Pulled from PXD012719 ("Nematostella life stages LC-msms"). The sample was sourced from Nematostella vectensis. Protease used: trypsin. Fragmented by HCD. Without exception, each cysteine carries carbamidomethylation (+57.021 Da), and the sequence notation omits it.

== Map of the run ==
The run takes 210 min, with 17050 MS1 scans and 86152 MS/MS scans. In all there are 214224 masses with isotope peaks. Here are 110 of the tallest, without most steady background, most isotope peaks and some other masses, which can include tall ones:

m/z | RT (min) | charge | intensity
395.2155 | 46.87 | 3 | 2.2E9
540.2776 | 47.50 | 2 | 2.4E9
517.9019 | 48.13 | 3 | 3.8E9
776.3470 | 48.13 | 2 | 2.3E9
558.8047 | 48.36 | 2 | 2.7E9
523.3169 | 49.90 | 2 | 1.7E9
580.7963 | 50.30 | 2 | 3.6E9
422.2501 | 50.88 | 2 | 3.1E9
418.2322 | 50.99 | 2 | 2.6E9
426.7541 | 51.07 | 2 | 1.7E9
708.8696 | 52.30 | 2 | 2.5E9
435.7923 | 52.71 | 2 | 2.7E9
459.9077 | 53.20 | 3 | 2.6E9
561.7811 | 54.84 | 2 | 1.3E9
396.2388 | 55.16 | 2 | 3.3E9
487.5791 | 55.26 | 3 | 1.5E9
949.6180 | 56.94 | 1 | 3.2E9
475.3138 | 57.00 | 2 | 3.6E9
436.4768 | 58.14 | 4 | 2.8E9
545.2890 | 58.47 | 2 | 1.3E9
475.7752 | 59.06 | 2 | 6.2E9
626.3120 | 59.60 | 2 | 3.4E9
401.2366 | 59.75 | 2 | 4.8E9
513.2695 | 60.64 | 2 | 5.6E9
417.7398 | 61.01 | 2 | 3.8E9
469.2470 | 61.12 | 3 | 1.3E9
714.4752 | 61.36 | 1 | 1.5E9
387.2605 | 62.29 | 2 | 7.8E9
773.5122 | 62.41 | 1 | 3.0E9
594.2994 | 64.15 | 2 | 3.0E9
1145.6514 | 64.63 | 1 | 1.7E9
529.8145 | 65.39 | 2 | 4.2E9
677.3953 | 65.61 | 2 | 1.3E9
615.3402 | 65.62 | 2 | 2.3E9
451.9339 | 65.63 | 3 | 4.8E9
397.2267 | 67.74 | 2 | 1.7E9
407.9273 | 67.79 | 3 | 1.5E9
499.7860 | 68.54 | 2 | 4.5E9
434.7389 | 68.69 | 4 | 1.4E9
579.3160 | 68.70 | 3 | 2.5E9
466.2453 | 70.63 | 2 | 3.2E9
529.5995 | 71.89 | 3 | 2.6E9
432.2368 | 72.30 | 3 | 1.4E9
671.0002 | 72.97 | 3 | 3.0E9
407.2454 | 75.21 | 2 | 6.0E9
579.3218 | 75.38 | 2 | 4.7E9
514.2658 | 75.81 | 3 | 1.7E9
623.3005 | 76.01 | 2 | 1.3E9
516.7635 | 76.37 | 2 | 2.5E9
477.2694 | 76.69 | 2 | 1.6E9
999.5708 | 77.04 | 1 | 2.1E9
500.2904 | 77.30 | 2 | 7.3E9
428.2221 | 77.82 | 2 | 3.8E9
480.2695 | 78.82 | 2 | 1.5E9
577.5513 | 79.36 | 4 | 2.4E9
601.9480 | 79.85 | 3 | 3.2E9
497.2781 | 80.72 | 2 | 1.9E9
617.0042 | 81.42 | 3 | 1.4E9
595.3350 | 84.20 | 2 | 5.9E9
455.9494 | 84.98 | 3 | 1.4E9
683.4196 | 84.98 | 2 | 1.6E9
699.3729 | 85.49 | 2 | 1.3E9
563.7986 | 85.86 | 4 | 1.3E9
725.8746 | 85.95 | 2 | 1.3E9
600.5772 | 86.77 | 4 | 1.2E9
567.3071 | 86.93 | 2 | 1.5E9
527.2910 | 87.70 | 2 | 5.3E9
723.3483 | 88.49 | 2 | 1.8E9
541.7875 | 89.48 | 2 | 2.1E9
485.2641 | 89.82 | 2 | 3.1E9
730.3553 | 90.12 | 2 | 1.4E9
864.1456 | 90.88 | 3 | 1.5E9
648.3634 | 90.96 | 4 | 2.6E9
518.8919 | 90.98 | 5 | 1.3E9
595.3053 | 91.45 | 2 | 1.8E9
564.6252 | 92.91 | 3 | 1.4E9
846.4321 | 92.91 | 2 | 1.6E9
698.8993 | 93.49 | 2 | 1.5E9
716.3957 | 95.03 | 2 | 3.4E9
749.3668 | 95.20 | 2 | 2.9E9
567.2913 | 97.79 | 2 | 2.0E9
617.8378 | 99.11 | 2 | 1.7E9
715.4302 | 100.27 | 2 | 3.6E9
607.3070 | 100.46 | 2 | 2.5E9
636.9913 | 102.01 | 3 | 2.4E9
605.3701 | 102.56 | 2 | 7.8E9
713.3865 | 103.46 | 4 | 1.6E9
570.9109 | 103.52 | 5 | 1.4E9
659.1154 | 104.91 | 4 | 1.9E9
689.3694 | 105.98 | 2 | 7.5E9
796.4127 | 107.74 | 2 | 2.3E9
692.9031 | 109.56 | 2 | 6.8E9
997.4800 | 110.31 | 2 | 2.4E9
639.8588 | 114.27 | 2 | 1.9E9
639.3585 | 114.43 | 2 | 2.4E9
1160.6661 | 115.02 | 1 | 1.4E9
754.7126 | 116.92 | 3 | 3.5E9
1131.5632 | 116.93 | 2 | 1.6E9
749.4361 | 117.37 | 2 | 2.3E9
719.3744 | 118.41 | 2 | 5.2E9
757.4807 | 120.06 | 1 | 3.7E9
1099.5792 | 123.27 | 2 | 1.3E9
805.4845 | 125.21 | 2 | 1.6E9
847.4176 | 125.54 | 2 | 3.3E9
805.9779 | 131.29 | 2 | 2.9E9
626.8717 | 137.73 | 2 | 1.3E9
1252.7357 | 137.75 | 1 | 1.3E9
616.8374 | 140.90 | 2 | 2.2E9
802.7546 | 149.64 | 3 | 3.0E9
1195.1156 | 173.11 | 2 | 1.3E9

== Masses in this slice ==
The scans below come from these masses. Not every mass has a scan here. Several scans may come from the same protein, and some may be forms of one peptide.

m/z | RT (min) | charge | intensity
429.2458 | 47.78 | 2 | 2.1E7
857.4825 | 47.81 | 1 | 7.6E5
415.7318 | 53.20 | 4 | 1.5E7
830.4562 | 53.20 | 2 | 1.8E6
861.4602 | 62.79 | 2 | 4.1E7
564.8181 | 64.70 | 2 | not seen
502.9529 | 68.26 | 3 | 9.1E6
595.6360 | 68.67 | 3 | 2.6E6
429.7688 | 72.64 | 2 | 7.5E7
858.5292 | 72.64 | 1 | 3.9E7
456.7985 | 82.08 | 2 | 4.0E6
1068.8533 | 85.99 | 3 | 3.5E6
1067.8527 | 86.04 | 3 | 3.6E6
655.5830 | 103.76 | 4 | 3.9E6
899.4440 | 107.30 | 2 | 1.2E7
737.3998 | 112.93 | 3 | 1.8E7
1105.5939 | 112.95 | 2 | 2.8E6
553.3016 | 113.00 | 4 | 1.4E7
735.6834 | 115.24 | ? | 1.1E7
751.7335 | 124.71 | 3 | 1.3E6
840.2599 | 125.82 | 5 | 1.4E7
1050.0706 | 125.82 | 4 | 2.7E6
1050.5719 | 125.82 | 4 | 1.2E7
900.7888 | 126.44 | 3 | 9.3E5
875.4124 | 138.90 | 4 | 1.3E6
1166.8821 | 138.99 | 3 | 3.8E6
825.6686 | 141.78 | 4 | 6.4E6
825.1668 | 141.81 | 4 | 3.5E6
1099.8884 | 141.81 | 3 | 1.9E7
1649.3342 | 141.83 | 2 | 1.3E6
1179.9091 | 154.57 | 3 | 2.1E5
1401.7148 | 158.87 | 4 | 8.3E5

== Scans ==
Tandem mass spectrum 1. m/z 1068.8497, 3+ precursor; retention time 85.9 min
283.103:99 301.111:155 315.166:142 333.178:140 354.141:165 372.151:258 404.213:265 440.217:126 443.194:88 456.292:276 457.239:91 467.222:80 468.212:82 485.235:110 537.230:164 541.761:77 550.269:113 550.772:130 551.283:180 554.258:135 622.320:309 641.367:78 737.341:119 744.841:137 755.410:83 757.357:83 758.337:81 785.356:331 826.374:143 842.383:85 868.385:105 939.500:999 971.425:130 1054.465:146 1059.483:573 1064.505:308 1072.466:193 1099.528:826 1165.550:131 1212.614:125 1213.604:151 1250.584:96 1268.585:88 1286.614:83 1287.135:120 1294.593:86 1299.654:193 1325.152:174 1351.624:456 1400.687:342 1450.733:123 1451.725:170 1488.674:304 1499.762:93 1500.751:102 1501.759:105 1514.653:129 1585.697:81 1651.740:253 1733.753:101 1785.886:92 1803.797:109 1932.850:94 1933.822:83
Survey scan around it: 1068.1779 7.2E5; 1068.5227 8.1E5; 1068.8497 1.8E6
Best match: ADNPGVYN[+0.9840]GTWGGKGEVVTSICPSNGQPIAR at M+2 [leaning]; or ADNPGVYNGTWGGKGEVVTSICPSNGQPIAR at M+3 [doubtful]
Protein: aldehyde dehydrogenase (NAD(+)) (NEMVEDRAFT_v1g175287, A7SXC6)
Fragment assignments, taking the likeliest candidate: 939.500: y9, 1099.528: y10, 1400.687: y13, 456.292: y4, 1299.654: y12, 1325.152: y25++, 1451.725: y28++, 537.230: b6-NH3, 301.111: b3, 315.166: internal-KGE, 554.258: b6, 550.772: y10++ M+1, 1212.614: y11, 550.269: y10++, 283.103: b3-H2O, 1499.762: y14, 755.410: y7, 641.367: y6, 541.761: y10-NH3++

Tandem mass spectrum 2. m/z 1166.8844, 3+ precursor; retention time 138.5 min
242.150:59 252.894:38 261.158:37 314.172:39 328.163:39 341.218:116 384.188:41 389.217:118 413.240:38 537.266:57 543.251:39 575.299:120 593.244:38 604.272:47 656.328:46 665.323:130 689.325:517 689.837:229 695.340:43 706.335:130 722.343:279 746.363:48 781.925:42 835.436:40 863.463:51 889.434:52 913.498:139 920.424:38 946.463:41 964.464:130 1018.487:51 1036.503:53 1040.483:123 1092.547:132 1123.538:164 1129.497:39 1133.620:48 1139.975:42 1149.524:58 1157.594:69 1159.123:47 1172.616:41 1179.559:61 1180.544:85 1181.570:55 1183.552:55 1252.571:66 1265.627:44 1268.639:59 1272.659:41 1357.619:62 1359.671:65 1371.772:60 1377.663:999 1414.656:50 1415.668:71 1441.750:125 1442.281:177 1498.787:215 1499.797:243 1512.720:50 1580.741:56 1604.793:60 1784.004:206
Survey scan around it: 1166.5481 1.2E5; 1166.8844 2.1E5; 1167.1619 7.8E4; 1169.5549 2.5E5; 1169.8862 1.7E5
Best match: LFQWMGPMGSDCGIVNVNIPTSGAEIGGAFGGEK at M+2 [fairly confident]
Protein: aldehyde dehydrogenase (NAD(+)) (NEMVEDRAFT_v1g175287, A7SXC6)
Fragment assignments: 1377.663: y15, 689.325: y15++, 722.343: y8, 964.464: y10, 665.323: y7, 706.335: b5, 575.299: b4, 389.217: b3, 1359.671: y15-H2O, 1179.559: y13, 1604.793: y17, 537.266: y5, 1181.570: y24++, 1018.487: y11-NH3, 946.463: y10-H2O, 835.436: y9, 314.172: internal-AEI, 328.163: internal-NVN, 261.158: b2

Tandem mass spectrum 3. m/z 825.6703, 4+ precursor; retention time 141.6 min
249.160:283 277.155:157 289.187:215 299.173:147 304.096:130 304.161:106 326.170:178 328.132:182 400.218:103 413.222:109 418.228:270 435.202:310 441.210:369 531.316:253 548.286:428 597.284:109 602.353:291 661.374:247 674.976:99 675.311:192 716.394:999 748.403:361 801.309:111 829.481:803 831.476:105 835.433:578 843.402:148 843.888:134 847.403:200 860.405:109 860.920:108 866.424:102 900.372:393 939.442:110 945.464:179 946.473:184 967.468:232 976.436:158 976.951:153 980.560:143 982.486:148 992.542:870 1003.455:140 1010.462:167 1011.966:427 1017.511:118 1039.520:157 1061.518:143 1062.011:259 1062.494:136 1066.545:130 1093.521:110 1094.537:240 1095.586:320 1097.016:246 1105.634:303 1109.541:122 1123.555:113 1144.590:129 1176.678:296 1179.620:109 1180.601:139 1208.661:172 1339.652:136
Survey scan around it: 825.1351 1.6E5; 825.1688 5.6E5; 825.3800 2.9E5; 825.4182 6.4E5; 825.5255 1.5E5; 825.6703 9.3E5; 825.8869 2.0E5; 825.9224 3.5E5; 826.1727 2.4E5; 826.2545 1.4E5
Best match: MGDPLDDGVIYGPLHNEQAVAIYLNAIEAAK at M+2 [fairly confident]
Protein: aldehyde dehydrogenase (NAD(+)) (NEMVEDRAFT_v1g175287, A7SXC6)
Fragment assignments: 716.394: y7, 992.542: y9, 829.481: y8, 1011.966: b19++, 900.372: b9, 1105.634: y10, 1176.678: y11, 602.353: y6, 249.160: internal-IY-CO, 418.228: y4, 1062.011: b20++ M+1, 531.316: y5, 1097.016: b21++, 289.187: y3, 326.170: internal-DPL, 976.436: b18++, 277.155: internal-IY, 299.173: internal-QAV, 1061.518: b20++, 1003.455: b19-NH3++, 1339.652: b25-H2O++, 304.096: b3, 801.309: b8, 597.284: internal-PLDDGV, 400.218: y4-H2O

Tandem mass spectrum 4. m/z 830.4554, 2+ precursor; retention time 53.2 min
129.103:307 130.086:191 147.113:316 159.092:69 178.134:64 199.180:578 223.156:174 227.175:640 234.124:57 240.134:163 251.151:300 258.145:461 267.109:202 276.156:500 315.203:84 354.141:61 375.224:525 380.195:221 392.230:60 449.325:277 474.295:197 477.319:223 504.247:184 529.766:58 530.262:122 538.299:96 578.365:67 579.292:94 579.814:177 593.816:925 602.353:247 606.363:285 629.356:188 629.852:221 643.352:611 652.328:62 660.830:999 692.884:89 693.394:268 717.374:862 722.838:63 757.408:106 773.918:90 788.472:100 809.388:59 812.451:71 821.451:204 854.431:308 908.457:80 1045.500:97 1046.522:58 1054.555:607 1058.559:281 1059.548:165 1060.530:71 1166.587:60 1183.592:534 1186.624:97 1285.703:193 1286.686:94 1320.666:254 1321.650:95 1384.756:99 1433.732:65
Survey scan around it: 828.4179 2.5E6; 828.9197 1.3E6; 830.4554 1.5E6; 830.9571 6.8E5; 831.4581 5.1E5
Best match: LILHESIHDQVVEK [confident]
Protein: aldehyde dehydrogenase (NAD(+)) (NEMVEDRAFT_v1g175287, A7SXC6)
Fragment assignments: 660.830: y11++, 593.816: b10++, 717.374: y6, 227.175: b2, 643.352: b11++, 1054.555: y9, 199.180: a2, 1183.592: y10, 375.224: y3, 276.156: y2, 258.145: y2-H2O, 147.113: y1, 854.431: y7, 129.103: y1-H2O, 251.151: internal-LH, 606.363: b5, 1058.559: b9, 449.325: a4, 693.394: b6, 1320.666: y11, 602.353: y5, 477.319: b4, 380.195: internal-LHE, 821.451: prec-H2O++, 267.109: internal-HE, 474.295: y4, 1285.703: b11, 130.086: y1-NH3, 223.156: internal-LH-CO, 757.408: b13++, 788.472: b7-H2O, 1384.756: b12, 1186.624: b10, 773.918: y13++, 692.884: b12++, 578.365: a5, 1433.732: y12, 652.328: y11-NH3++, 354.141: internal-HES, 1166.587: y10-NH3

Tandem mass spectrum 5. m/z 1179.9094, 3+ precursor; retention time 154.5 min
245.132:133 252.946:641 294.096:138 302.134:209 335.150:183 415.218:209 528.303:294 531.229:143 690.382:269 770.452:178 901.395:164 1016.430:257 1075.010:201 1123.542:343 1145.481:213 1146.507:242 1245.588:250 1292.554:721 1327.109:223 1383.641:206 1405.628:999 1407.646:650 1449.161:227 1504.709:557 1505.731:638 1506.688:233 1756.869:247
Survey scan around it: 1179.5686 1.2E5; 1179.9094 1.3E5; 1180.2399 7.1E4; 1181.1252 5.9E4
Best match: LLTEALENYNEVNAVMNLVLFEDAMQHVCR at M+2 [leaning]; or LLTEALENYN[+0.9840]EVNAVMNLVLFEDAMQHVCR at M+1 [doubtful]
Protein: AAA+ ATPase domain-containing protein (NEMVEDRAFT_v1g159788, A7RKK0)
Fragment assignments, taking the likeliest candidate: 1405.628: y11, 1292.554: y10, 1504.709: y12, 1123.542: y19++, 528.303: b5, 1016.430: y8, 1145.481: y9, 415.218: internal-LTEA, 302.134: internal-TEA, 1383.641: y23++, 335.150: y2

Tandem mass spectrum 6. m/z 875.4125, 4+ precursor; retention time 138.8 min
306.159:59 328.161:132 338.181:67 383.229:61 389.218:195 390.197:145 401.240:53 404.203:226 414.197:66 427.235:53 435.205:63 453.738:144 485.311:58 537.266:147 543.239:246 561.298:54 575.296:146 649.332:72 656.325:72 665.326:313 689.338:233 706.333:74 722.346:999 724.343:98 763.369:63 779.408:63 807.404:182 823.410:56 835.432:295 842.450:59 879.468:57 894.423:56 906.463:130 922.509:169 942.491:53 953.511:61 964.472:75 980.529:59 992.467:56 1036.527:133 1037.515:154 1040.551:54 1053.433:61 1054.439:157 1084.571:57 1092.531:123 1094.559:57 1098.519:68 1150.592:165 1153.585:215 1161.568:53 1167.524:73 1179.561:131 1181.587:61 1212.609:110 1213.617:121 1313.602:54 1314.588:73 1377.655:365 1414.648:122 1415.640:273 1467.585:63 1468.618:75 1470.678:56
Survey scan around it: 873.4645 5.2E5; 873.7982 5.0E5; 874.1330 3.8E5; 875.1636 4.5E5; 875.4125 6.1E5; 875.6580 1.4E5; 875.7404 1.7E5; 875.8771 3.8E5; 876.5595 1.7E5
Best match: LFQWMGPMGSDCGIVNVNIPTSGAEIGGAFGGEK at M+2 [tentative]; or LFQWMGPMGSDCGIVN[+0.9840]VNIPTSGAEIGGAFGGEK at M+1 [doubtful]; or LFQWMGPMGSDCGIVNVN[+0.9840]IPTSGAEIGGAFGGEK at M+1 [doubtful]
Protein: aldehyde dehydrogenase (NAD(+)) (NEMVEDRAFT_v1g175287, A7SXC6)
Fragment assignments, taking the likeliest candidate: 722.346: y8, 1377.655: y15, 665.326: y7, 835.432: y9, 543.239: internal-PTSGAE, 689.338: y15++, 389.218: b3, 537.266: y5, 575.296: b4, 390.197: y4, 328.161: internal-NVN, 1179.561: y13, 1092.531: y12, 964.472: y10, 706.333: b5, 414.197: internal-PTSGA, 1467.585: b13

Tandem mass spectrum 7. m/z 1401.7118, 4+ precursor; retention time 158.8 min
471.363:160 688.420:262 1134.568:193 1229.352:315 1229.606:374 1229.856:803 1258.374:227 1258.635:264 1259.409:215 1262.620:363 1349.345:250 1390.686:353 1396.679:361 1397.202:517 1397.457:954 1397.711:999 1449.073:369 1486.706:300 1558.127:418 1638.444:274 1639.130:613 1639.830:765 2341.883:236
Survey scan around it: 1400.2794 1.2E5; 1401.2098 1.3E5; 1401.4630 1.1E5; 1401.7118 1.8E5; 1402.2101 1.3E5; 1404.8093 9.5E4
Best match: no peptide assigned

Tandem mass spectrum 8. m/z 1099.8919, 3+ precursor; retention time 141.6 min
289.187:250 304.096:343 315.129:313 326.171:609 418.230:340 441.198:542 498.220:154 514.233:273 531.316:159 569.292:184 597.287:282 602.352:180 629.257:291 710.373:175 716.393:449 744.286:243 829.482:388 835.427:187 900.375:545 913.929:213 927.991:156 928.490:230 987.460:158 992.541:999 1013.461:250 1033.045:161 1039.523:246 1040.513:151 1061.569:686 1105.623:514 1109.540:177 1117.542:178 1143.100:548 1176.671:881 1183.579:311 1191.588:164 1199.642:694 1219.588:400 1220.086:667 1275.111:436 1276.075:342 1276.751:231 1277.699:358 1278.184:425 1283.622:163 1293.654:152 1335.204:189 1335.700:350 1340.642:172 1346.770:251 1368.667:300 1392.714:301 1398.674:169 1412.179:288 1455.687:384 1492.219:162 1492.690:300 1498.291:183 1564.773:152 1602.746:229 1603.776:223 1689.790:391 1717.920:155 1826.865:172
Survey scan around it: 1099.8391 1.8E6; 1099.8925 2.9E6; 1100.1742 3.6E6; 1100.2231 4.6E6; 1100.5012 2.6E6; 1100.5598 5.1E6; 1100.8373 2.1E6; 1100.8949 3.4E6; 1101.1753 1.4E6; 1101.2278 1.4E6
Best match: MGDPLDDGVIYGPLHNEQAVAIYLNAIEAAK [confident]
Protein: aldehyde dehydrogenase (NAD(+)) (NEMVEDRAFT_v1g175287, A7SXC6)
Fragment assignments: 992.541: y9, 1176.671: y11, 1199.642: y22++, 1061.569: y20++, 326.171: internal-DPL, 1143.100: y21++, 900.375: b9, 441.198: internal-DPLD, 1105.623: y10, 716.393: y7, 829.482: y8, 1277.699: y24++, 1335.700: y25++ M+1, 304.096: b3, 418.230: y4, 1392.714: y26++, 629.257: b6, 597.287: internal-PLDDGV, 514.233: b5, 1346.770: y13, 289.187: y3, 1013.461: b10, 744.286: b7, 928.490: y17++ M+1, 1335.204: y25++, 602.352: y6, 531.316: y5, 927.991: y17++, 1717.920: y16, 498.220: internal-PLDDG

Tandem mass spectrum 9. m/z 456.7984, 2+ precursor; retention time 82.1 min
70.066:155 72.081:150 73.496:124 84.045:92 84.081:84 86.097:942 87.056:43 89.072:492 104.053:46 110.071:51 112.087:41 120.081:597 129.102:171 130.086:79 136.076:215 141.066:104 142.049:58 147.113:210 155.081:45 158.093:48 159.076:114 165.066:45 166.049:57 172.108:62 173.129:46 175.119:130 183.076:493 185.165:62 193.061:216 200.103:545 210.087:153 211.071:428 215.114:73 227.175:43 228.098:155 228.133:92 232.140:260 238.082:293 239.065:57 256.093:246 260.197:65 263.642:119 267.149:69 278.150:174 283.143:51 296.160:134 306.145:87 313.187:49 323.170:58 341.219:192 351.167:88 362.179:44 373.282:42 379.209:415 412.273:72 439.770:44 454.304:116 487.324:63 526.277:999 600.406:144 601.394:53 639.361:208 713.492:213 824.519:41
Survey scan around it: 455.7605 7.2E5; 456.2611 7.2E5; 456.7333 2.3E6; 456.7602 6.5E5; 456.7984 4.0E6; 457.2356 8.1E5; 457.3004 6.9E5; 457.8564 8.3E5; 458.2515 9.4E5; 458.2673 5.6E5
Best match: QALLNIIK [confident]
Protein: AAA+ ATPase domain-containing protein (NEMVEDRAFT_v1g159788, A7RKK0)
Fragment assignments: 86.097: L/I immonium, 200.103: b2, 183.076: b2-NH3, 713.492: y6, 147.113: y1, 341.219: internal-LLN, 129.102: y1-H2O, 600.406: y5, 296.160: b3-NH3, 454.304: internal-LLNI, 84.045: Q-NH3 immonium, 84.081: K-NH3 immonium, 130.086: y1-NH3, 260.197: y2, 487.324: y4, 172.108: a2, 313.187: b3, 87.056: N immonium, 373.282: y3

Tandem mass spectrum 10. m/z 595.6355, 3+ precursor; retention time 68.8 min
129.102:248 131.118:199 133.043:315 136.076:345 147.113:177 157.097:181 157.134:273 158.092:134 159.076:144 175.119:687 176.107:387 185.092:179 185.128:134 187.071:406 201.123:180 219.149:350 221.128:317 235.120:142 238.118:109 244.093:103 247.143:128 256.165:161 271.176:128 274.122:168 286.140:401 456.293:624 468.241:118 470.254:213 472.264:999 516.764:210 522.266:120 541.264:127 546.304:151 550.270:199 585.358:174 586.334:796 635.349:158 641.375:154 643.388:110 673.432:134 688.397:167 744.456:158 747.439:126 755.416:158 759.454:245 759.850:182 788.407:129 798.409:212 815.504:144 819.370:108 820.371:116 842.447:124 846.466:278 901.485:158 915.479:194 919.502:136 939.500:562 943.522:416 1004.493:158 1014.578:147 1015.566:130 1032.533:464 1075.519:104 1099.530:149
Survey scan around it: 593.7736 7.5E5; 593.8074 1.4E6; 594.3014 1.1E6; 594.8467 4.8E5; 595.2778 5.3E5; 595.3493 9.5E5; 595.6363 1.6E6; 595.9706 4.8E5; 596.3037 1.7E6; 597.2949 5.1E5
Best match: GEVVTSICPSNGQPIAR [confident]
Protein: aldehyde dehydrogenase (NAD(+)) (NEMVEDRAFT_v1g175287, A7SXC6)
Fragment assignments: 175.119: y1, 456.293: y4, 939.500: y9, 187.071: b2, 286.140: b3, 133.043: C(cam) immonium, 470.254: y9++, 550.270: y10++, 755.416: y7, 641.375: y6, 1099.530: y10, 159.076: a2, 158.092: y1-NH3, 541.264: y10-H2O++, 842.447: y8, 468.241: b5-H2O

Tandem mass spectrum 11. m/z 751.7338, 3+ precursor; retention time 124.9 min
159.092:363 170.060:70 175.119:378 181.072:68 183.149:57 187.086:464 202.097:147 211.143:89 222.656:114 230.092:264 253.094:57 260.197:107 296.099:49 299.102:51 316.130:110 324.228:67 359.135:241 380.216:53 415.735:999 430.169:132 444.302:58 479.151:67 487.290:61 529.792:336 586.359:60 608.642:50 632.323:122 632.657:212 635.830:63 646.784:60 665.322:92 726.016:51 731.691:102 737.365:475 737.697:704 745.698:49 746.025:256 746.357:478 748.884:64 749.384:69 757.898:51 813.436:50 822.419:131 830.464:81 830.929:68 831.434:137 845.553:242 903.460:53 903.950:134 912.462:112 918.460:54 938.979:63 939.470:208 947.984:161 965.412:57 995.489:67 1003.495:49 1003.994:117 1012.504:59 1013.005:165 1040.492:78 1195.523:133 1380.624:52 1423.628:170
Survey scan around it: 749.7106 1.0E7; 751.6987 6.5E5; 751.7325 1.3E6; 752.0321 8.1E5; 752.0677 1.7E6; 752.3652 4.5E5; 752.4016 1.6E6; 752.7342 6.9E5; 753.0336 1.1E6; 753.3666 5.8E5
Best match: no reliable match

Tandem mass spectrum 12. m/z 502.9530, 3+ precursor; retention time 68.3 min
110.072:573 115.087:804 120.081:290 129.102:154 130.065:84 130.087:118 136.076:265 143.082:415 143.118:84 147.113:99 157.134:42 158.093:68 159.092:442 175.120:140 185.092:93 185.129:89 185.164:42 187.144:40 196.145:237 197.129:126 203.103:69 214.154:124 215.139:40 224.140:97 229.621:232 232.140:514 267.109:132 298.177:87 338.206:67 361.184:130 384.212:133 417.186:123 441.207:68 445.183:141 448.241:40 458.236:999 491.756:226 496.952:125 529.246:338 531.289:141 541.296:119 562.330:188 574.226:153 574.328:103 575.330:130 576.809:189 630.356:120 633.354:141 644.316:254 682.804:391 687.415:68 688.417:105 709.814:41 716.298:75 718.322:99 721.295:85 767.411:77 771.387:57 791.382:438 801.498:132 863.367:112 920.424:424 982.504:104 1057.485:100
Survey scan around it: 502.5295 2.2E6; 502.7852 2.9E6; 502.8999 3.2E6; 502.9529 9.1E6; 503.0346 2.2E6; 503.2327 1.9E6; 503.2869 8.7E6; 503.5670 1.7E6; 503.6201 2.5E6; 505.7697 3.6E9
Best match: QIIAVSGAHVELNR [confident]
Protein: K Homology domain-containing protein (NEMVEDRAFT_v1g244532, A7SDL7)
Fragment assignments: 110.072: H immonium, 491.756: y9++, 576.809: y11++, 633.354: y12++, 531.289: y4, 175.120: y1, 384.212: y6++, 496.952: prec-H2O+++, 214.154: a2, 630.356: y5, 541.296: y10++, 982.504: y9, 224.140: b2-H2O, 767.411: y6, 158.093: y1-NH3, 338.206: b3-NH3, 448.241: y8++

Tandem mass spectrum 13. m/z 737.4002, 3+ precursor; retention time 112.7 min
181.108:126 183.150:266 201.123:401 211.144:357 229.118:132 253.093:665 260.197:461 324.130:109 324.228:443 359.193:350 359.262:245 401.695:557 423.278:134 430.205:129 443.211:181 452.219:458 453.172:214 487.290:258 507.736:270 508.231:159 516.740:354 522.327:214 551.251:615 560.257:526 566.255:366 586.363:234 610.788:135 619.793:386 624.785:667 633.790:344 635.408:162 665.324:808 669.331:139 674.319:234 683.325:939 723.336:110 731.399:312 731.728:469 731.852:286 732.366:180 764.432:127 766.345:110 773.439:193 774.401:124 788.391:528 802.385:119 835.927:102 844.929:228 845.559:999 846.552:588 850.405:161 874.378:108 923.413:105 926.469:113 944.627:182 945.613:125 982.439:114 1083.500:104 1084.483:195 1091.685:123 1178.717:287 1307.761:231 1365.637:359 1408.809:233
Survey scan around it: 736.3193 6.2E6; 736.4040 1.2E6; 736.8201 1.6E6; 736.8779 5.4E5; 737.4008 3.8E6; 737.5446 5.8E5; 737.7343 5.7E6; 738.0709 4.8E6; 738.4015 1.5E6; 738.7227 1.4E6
Best match: HDAEIVHTESFVPILYVLK [confident]
Protein: aldehyde dehydrogenase (NAD(+)) (NEMVEDRAFT_v1g175287, A7SXC6)
Fragment assignments: 683.325: b12++, 665.324: b6, 624.785: b11-H2O++, 253.093: b2, 551.251: b10-H2O++, 401.695: b7++, 788.391: b14++, 560.257: b10++, 731.728: prec-NH3+++, 260.197: y2, 452.219: b8++, 324.228: internal-PIL, 566.255: b5, 1365.637: b12, 211.144: internal-PI, 516.740: b9++, 633.790: b11++, 731.399: prec-H2O+++, 1178.717: y10, 731.852: b13++, 507.736: b9-H2O++, 183.150: internal-PI-CO, 487.290: internal-PILY, 359.262: y3, 674.319: b12-H2O++, 586.363: internal-PILYV, 1408.809: y12, 1307.761: y11, 844.929: b15++, 522.327: y4, 453.172: b4, 773.439: y13++, 443.211: b8-H2O++, 635.408: y5, 423.278: y7++, 764.432: y13-H2O++, 1091.685: y9, 802.385: b7, 926.469: b16++, 324.130: b3, 835.927: b15-H2O++

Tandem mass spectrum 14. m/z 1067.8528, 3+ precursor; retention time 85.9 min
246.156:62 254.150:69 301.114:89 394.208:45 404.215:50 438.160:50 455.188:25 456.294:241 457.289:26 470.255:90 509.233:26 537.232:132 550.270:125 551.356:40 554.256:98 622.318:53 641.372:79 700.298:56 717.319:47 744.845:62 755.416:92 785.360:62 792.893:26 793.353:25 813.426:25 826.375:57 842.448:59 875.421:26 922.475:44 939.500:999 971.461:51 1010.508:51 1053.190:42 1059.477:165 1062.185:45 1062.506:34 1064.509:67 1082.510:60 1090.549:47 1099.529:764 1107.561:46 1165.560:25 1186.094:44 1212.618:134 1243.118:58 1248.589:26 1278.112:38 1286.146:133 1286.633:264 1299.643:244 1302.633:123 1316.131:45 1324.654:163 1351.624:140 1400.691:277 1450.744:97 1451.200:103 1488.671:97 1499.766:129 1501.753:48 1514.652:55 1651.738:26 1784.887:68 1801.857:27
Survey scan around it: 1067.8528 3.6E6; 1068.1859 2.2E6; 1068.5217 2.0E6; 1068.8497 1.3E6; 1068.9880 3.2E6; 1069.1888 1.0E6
Relative to scan 10, this peptide measures about 1416.65 Da heavier. The peaks in common include that scan's y4, y6, y7, y8, y9, y9++, y10 and y10++.
Best match: ADNPGVYNGTWGGKGEVVTSICPSNGQPIAR [confident]
Protein: aldehyde dehydrogenase (NAD(+)) (NEMVEDRAFT_v1g175287, A7SXC6)
Fragment assignments: 939.500: y9, 1099.529: y10, 1400.691: y13, 1299.643: y12, 456.294: y4, 1324.654: y25++, 1212.618: y11, 537.232: b6-NH3, 1499.766: y14, 550.270: y10++, 554.256: b6, 755.416: y7, 470.255: y9++, 301.114: b3, 641.372: y6, 254.150: internal-PGV, 1784.887: y17, 246.156: y2, 1082.510: y10-NH3, 842.448: y8, 1243.118: y24++, 700.298: b7-NH3, 438.160: b5-NH3, 717.319: b7, 1316.131: y25-NH3++, 1062.185: prec-NH3+++, 1186.094: y23++, 922.475: y9-NH3, 1801.857: b18, 793.353: b16-H2O++, 455.188: b5

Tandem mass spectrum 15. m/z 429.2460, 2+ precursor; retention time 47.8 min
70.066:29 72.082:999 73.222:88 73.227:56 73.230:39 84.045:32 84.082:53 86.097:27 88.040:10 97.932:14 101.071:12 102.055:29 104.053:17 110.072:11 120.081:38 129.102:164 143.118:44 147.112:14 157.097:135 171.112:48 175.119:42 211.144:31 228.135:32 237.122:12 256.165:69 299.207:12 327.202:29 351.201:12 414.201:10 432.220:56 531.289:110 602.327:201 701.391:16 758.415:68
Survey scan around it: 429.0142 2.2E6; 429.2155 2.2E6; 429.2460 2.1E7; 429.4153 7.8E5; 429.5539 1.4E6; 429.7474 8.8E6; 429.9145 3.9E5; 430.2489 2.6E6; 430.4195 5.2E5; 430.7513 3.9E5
Best match: VGVAVQER [confident]
Protein: aldehyde dehydrogenase (NAD(+)) (NEMVEDRAFT_v1g175287, A7SXC6)
Fragment assignments: 72.082: V immonium, 602.327: y5, 129.102: a2, 157.097: b2, 531.289: y4, 256.165: b3, 758.415: y7, 432.220: y3, 171.112: internal-VA, 143.118: internal-VA-CO, 175.119: y1, 84.045: E-H2O immonium, 228.135: internal-VQ, 327.202: b4, 102.055: E immonium, 701.391: y6, 351.201: y6++, 299.207: a4, 101.071: Q immonium

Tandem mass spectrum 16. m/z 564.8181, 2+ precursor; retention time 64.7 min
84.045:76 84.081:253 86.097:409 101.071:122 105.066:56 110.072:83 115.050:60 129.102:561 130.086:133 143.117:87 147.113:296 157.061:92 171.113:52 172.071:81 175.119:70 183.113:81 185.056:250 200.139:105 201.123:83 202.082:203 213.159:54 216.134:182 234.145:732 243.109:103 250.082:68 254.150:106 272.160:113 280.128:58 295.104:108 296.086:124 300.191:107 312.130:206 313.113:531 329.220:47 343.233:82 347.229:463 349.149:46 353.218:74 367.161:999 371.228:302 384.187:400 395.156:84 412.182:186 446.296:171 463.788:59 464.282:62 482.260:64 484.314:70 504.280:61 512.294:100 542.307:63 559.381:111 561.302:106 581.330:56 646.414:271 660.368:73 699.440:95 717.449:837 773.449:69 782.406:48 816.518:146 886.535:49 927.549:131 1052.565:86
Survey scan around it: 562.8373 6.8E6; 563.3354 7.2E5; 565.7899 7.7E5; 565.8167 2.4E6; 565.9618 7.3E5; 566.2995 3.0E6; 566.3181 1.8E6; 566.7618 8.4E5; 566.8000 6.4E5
Best match: GNALLVGVGGSGK [leaning]
Protein: AAA+ ATPase domain-containing protein (NEMVEDRAFT_v1g159788, A7RKK0), if the peptide is right
Fragment assignments: 129.102: y1-H2O, 86.097: L/I immonium, 147.113: y1, 84.081: K-NH3 immonium, 130.086: y1-NH3, 561.302: y7, 243.109: b3, 172.071: b2, 660.368: y8, 773.449: y9, 504.280: y6, 886.535: y10

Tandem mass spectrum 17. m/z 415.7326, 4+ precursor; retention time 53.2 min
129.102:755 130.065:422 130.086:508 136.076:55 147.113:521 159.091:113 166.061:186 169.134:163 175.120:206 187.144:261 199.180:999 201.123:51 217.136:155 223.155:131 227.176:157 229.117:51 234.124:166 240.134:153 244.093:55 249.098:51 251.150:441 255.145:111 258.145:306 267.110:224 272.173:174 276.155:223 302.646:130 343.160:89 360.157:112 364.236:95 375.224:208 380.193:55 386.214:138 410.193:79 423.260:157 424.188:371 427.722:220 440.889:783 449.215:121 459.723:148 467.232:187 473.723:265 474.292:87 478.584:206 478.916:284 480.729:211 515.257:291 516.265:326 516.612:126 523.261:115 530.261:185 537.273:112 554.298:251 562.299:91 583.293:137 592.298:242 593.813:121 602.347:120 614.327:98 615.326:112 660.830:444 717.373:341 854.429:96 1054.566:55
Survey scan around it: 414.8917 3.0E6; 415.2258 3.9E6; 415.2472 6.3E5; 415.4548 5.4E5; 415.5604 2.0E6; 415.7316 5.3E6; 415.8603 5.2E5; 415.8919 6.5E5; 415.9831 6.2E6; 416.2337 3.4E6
Same neutral mass as scan 4, at another charge and at about the same time. Shared peaks include scan 4's y1, y2, y3, y4, y5, y6, y7 and y11++.
Best match: LILHESIHDQVVEK [confident]
Protein: aldehyde dehydrogenase (NAD(+)) (NEMVEDRAFT_v1g175287, A7SXC6)
Fragment assignments: 199.180: a2, 440.889: y11+++, 129.102: y1-H2O, 147.113: y1, 130.086: y1-NH3, 660.830: y11++, 251.150: internal-LH, 717.373: y6, 258.145: y2-H2O, 478.916: y12+++ M+1, 592.298: y10++, 267.110: internal-HE, 276.155: y2, 427.722: y7++, 375.224: y3, 478.584: y12+++, 227.176: b2, 583.293: y10-H2O++, 223.155: internal-LH-CO, 593.813: b10++, 602.347: y5, 854.429: y7, 364.236: internal-ILH, 343.160: internal-DQV, 474.292: y4, 380.193: internal-LHE, 244.093: internal-DQ, 201.123: internal-SI, 229.117: internal-VE, 249.098: internal-HE-H2O

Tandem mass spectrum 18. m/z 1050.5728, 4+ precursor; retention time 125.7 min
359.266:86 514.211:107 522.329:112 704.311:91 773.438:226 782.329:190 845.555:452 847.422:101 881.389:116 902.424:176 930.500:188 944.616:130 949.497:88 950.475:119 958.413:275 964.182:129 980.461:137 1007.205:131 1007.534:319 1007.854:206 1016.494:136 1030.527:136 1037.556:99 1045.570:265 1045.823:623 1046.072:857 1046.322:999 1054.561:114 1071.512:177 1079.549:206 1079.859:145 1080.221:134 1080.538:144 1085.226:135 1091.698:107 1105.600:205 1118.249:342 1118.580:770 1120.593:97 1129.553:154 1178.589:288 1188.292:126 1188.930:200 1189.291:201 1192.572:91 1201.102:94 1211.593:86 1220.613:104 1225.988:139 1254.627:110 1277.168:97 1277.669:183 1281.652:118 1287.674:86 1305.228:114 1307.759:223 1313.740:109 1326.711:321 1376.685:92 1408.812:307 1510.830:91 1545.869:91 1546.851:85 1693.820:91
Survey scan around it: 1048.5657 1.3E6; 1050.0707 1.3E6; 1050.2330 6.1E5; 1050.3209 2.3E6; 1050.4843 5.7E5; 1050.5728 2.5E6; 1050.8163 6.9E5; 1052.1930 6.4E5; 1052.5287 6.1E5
Best match: VVDRPGYYVEPTIVTGLKHDAEIVHTESFVPILYVLK at M+2 [confident]
Protein: aldehyde dehydrogenase (NAD(+)) (NEMVEDRAFT_v1g175287, A7SXC6)
Fragment assignments: 1046.322: prec-NH3++++ M+2, 1046.072: prec-NH3++++ M+1, 1118.580: b30+++ M+1, 1045.823: prec-NH3++++, 845.555: y7, 1118.249: b30+++, 1326.711: b24++, 1408.812: y12, 1178.589: b10, 1045.570: prec-H2O++++, 773.438: y13++, 1307.759: y11, 1105.600: y19++, 930.500: b17++, 1277.669: b23++ M+1, 1225.988: b33+++, 1085.226: b29+++, 944.616: y8, 964.182: b26+++, 1188.292: b32+++, 950.475: b8, 1054.561: b19-NH3++, 1305.228: y23++, 522.329: y4, 1091.698: y9, 1277.168: b23++, 1120.593: b20++, 1376.685: b12, 1545.869: y13, 359.266: y3

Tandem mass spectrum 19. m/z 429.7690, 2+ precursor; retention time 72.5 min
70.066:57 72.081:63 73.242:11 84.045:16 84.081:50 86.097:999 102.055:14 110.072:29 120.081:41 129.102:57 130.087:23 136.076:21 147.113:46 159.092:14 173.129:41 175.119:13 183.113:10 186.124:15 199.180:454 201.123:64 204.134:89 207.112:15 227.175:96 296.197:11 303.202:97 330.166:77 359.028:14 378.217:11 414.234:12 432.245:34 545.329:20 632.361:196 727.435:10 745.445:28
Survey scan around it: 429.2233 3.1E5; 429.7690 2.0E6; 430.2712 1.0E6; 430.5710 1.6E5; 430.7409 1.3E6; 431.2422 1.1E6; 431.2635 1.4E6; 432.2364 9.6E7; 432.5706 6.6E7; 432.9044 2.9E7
Best match: LLSLEVGK [confident]
Protein: aldehyde dehydrogenase (NAD(+)) (NEMVEDRAFT_v1g175287, A7SXC6)
Fragment assignments: 86.097: L/I immonium, 199.180: a2, 632.361: y6, 303.202: y3, 227.175: b2, 204.134: y2, 330.166: internal-SLE, 201.123: internal-LS, 72.081: V immonium, 129.102: y1-H2O, 84.081: K-NH3 immonium, 147.113: y1, 173.129: internal-LS-CO, 432.245: y4, 745.445: y7, 130.087: y1-NH3, 545.329: y5, 84.045: E-H2O immonium, 186.124: y2-H2O, 102.055: E immonium, 414.234: y4-H2O, 296.197: b3-H2O, 727.435: y7-H2O, 183.113: internal-LS-H2O

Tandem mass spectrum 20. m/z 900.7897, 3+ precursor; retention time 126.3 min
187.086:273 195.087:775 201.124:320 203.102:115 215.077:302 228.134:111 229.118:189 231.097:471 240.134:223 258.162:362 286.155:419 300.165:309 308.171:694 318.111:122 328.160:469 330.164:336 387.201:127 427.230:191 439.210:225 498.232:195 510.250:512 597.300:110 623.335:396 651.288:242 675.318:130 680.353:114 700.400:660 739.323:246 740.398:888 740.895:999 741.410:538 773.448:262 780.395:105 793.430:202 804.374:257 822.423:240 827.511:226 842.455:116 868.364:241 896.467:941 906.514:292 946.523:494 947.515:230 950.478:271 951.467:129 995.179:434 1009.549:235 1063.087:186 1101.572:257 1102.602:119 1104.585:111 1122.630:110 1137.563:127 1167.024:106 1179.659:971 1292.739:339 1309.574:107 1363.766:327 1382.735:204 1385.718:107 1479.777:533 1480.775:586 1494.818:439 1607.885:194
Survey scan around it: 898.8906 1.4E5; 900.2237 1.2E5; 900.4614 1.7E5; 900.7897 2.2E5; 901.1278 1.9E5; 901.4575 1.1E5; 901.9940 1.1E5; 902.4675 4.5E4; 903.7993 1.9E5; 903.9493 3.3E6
Best match: SCEEDLAKAEPALLAAQEALNTLNK at M+1 [tentative]
Protein: AAA+ ATPase domain-containing protein (NEMVEDRAFT_v1g159788, A7RKK0), if the peptide is right
Fragment assignments: 773.448: y7, 1101.572: y10, 651.288: b12++

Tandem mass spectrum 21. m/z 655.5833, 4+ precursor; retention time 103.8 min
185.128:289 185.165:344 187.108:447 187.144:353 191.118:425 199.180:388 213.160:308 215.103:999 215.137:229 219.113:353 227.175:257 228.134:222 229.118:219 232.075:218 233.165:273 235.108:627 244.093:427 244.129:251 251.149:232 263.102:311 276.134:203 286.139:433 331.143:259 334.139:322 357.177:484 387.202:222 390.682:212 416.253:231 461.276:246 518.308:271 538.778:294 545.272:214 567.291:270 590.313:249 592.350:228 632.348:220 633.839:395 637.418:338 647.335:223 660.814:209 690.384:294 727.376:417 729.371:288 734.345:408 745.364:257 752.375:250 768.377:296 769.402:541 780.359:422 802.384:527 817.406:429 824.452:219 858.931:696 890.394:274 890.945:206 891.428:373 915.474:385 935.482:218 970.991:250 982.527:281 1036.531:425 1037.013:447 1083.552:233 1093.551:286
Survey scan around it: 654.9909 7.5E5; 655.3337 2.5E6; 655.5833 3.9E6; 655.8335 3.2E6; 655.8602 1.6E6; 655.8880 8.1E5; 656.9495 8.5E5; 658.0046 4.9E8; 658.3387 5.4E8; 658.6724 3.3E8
Best match: VDAFLDQLINYDKENIHESNLK at M+1 [confident]
Protein: AAA+ ATPase domain-containing protein (NEMVEDRAFT_v1g159788, A7RKK0)
Fragment assignments: 215.103: b2, 858.931: y14++, 802.384: y13++, 357.177: internal-LDQ, 187.108: a2, 1037.013: y17++, 286.139: b3, 727.376: y6, 915.474: y15++, 334.139: internal-DAF, 768.377: b13++, 729.371: y18+++, 1093.551: y18++, 745.364: y12++, 970.991: y16-NH3++, 590.313: y5, 461.276: y4, 1083.552: y9

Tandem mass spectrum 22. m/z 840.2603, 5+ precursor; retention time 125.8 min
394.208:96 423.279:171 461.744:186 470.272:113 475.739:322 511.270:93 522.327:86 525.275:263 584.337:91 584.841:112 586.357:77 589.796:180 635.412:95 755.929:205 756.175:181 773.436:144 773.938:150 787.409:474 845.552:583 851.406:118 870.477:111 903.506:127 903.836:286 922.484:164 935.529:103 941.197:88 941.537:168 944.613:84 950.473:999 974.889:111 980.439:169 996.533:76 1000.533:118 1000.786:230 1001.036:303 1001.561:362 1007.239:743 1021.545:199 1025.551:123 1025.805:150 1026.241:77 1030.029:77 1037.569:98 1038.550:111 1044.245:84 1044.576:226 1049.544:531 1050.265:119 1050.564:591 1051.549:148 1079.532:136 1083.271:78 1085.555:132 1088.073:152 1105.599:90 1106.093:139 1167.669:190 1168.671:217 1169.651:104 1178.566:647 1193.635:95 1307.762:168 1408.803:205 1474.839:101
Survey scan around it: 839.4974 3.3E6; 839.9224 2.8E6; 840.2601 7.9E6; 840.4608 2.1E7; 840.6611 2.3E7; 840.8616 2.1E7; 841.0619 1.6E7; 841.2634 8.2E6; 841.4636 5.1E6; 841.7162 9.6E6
Against scan 13, this peptide measures about 1987.09 Da heavier. Shared peaks include scan 13's y4, y5, y7++, y11, y12 and y13++.
Best match: VVDRPGYYVEPTIVTGLKHDAEIVHTESFVPILYVLK [confident]
Protein: aldehyde dehydrogenase (NAD(+)) (NEMVEDRAFT_v1g175287, A7SXC6)
Fragment assignments: 950.473: b8, 1007.239: y27+++, 845.552: y7, 1049.544: b9, 787.409: b7, 475.739: b8++, 903.836: y24+++ M+1, 525.275: b9++, 1408.803: y12, 1021.545: a9, 589.796: b10++, 423.279: y7++, 941.537: y25+++ M+1, 1307.762: y11, 922.484: a8, 773.938: y13++ M+1, 773.436: y13++, 1106.093: y19++ M+1, 903.506: y24+++, 470.272: b4, 870.477: y23+++, 974.889: y26+++, 1169.651: y20++, 935.529: y16-NH3++, 394.208: b7++, 635.412: y5, 1105.599: y19++, 941.197: y25+++, 522.327: y4, 944.613: y8, 1083.271: y29+++, 586.357: internal-PILYV

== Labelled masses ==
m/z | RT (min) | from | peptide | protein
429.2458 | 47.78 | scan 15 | VGVAVQER | aldehyde dehydrogenase (NAD(+)) (A7SXC6)
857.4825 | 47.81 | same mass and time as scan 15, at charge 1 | VGVAVQER | aldehyde dehydrogenase (NAD(+)) (A7SXC6)
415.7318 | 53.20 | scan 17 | LILHESIHDQVVEK | aldehyde dehydrogenase (NAD(+)) (A7SXC6)
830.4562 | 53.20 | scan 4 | LILHESIHDQVVEK | aldehyde dehydrogenase (NAD(+)) (A7SXC6)
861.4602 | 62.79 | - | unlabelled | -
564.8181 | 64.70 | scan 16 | GNALLVGVGGSGK (uncertain) | AAA+ ATPase domain-containing protein (A7RKK0), if the peptide is right
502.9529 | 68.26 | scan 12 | QIIAVSGAHVELNR | K Homology domain-containing protein (A7SDL7)
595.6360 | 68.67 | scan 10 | GEVVTSICPSNGQPIAR | aldehyde dehydrogenase (NAD(+)) (A7SXC6)
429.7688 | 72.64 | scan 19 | LLSLEVGK | aldehyde dehydrogenase (NAD(+)) (A7SXC6)
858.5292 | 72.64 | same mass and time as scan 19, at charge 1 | LLSLEVGK | aldehyde dehydrogenase (NAD(+)) (A7SXC6)
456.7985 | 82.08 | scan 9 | QALLNIIK | AAA+ ATPase domain-containing protein (A7RKK0)
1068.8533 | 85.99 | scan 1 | ADNPGVYN[+0.9840]GTWGGKGEVVTSICPSNGQPIAR at M+2 (uncertain) | aldehyde dehydrogenase (NAD(+)) (A7SXC6)
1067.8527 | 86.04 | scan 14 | ADNPGVYNGTWGGKGEVVTSICPSNGQPIAR | aldehyde dehydrogenase (NAD(+)) (A7SXC6)
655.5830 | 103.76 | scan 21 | VDAFLDQLINYDKENIHESNLK at M+1 | AAA+ ATPase domain-containing protein (A7RKK0)
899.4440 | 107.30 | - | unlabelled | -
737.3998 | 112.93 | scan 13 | HDAEIVHTESFVPILYVLK | aldehyde dehydrogenase (NAD(+)) (A7SXC6)
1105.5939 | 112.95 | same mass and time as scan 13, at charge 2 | HDAEIVHTESFVPILYVLK | aldehyde dehydrogenase (NAD(+)) (A7SXC6)
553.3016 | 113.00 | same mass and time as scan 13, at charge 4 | HDAEIVHTESFVPILYVLK | aldehyde dehydrogenase (NAD(+)) (A7SXC6)
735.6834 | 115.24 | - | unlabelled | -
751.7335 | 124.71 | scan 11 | unlabelled | -
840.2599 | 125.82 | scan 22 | VVDRPGYYVEPTIVTGLKHDAEIVHTESFVPILYVLK | aldehyde dehydrogenase (NAD(+)) (A7SXC6)
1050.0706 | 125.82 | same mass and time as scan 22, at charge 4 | VVDRPGYYVEPTIVTGLKHDAEIVHTESFVPILYVLK | aldehyde dehydrogenase (NAD(+)) (A7SXC6)
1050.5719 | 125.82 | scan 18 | VVDRPGYYVEPTIVTGLKHDAEIVHTESFVPILYVLK at M+2 | aldehyde dehydrogenase (NAD(+)) (A7SXC6)
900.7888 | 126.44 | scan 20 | SCEEDLAKAEPALLAAQEALNTLNK at M+1 (only a guess) | AAA+ ATPase domain-containing protein (A7RKK0), if the peptide is right
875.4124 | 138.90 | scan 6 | LFQWMGPMGSDCGIVNVNIPTSGAEIGGAFGGEK at M+2 (uncertain) | aldehyde dehydrogenase (NAD(+)) (A7SXC6)
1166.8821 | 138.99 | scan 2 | LFQWMGPMGSDCGIVNVNIPTSGAEIGGAFGGEK at M+2 | aldehyde dehydrogenase (NAD(+)) (A7SXC6)
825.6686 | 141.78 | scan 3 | MGDPLDDGVIYGPLHNEQAVAIYLNAIEAAK at M+2 | aldehyde dehydrogenase (NAD(+)) (A7SXC6)
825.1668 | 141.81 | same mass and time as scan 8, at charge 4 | MGDPLDDGVIYGPLHNEQAVAIYLNAIEAAK | aldehyde dehydrogenase (NAD(+)) (A7SXC6)
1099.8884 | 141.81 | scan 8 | MGDPLDDGVIYGPLHNEQAVAIYLNAIEAAK | aldehyde dehydrogenase (NAD(+)) (A7SXC6)
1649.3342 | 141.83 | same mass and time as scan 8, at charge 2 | MGDPLDDGVIYGPLHNEQAVAIYLNAIEAAK | aldehyde dehydrogenase (NAD(+)) (A7SXC6)
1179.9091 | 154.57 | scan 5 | LLTEALENYNEVNAVMNLVLFEDAMQHVCR at M+2 (uncertain) | AAA+ ATPase domain-containing protein (A7RKK0)
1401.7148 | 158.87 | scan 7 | unlabelled | -

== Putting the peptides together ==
- Scans 1, 2, 3, 4, 6, 8, 10, 13, 14, 15, 17, 18, 19 and 22: 9 peptides of aldehyde dehydrogenase (NAD(+)) (NEMVEDRAFT_v1g175287, A7SXC6). These scans cover residues 53-83, 135-142, 286-293, 343-356, 366-396, 408-444 and 474-507 of its 546 residues.
- Scans 5, 9 and 21: 3 peptides of AAA+ ATPase domain-containing protein (NEMVEDRAFT_v1g159788, A7RKK0). These scans cover residues 1074-1081, 2760-2789 and 3198-3219 of its 4471 residues. Scans 16 and 20 may belong here too.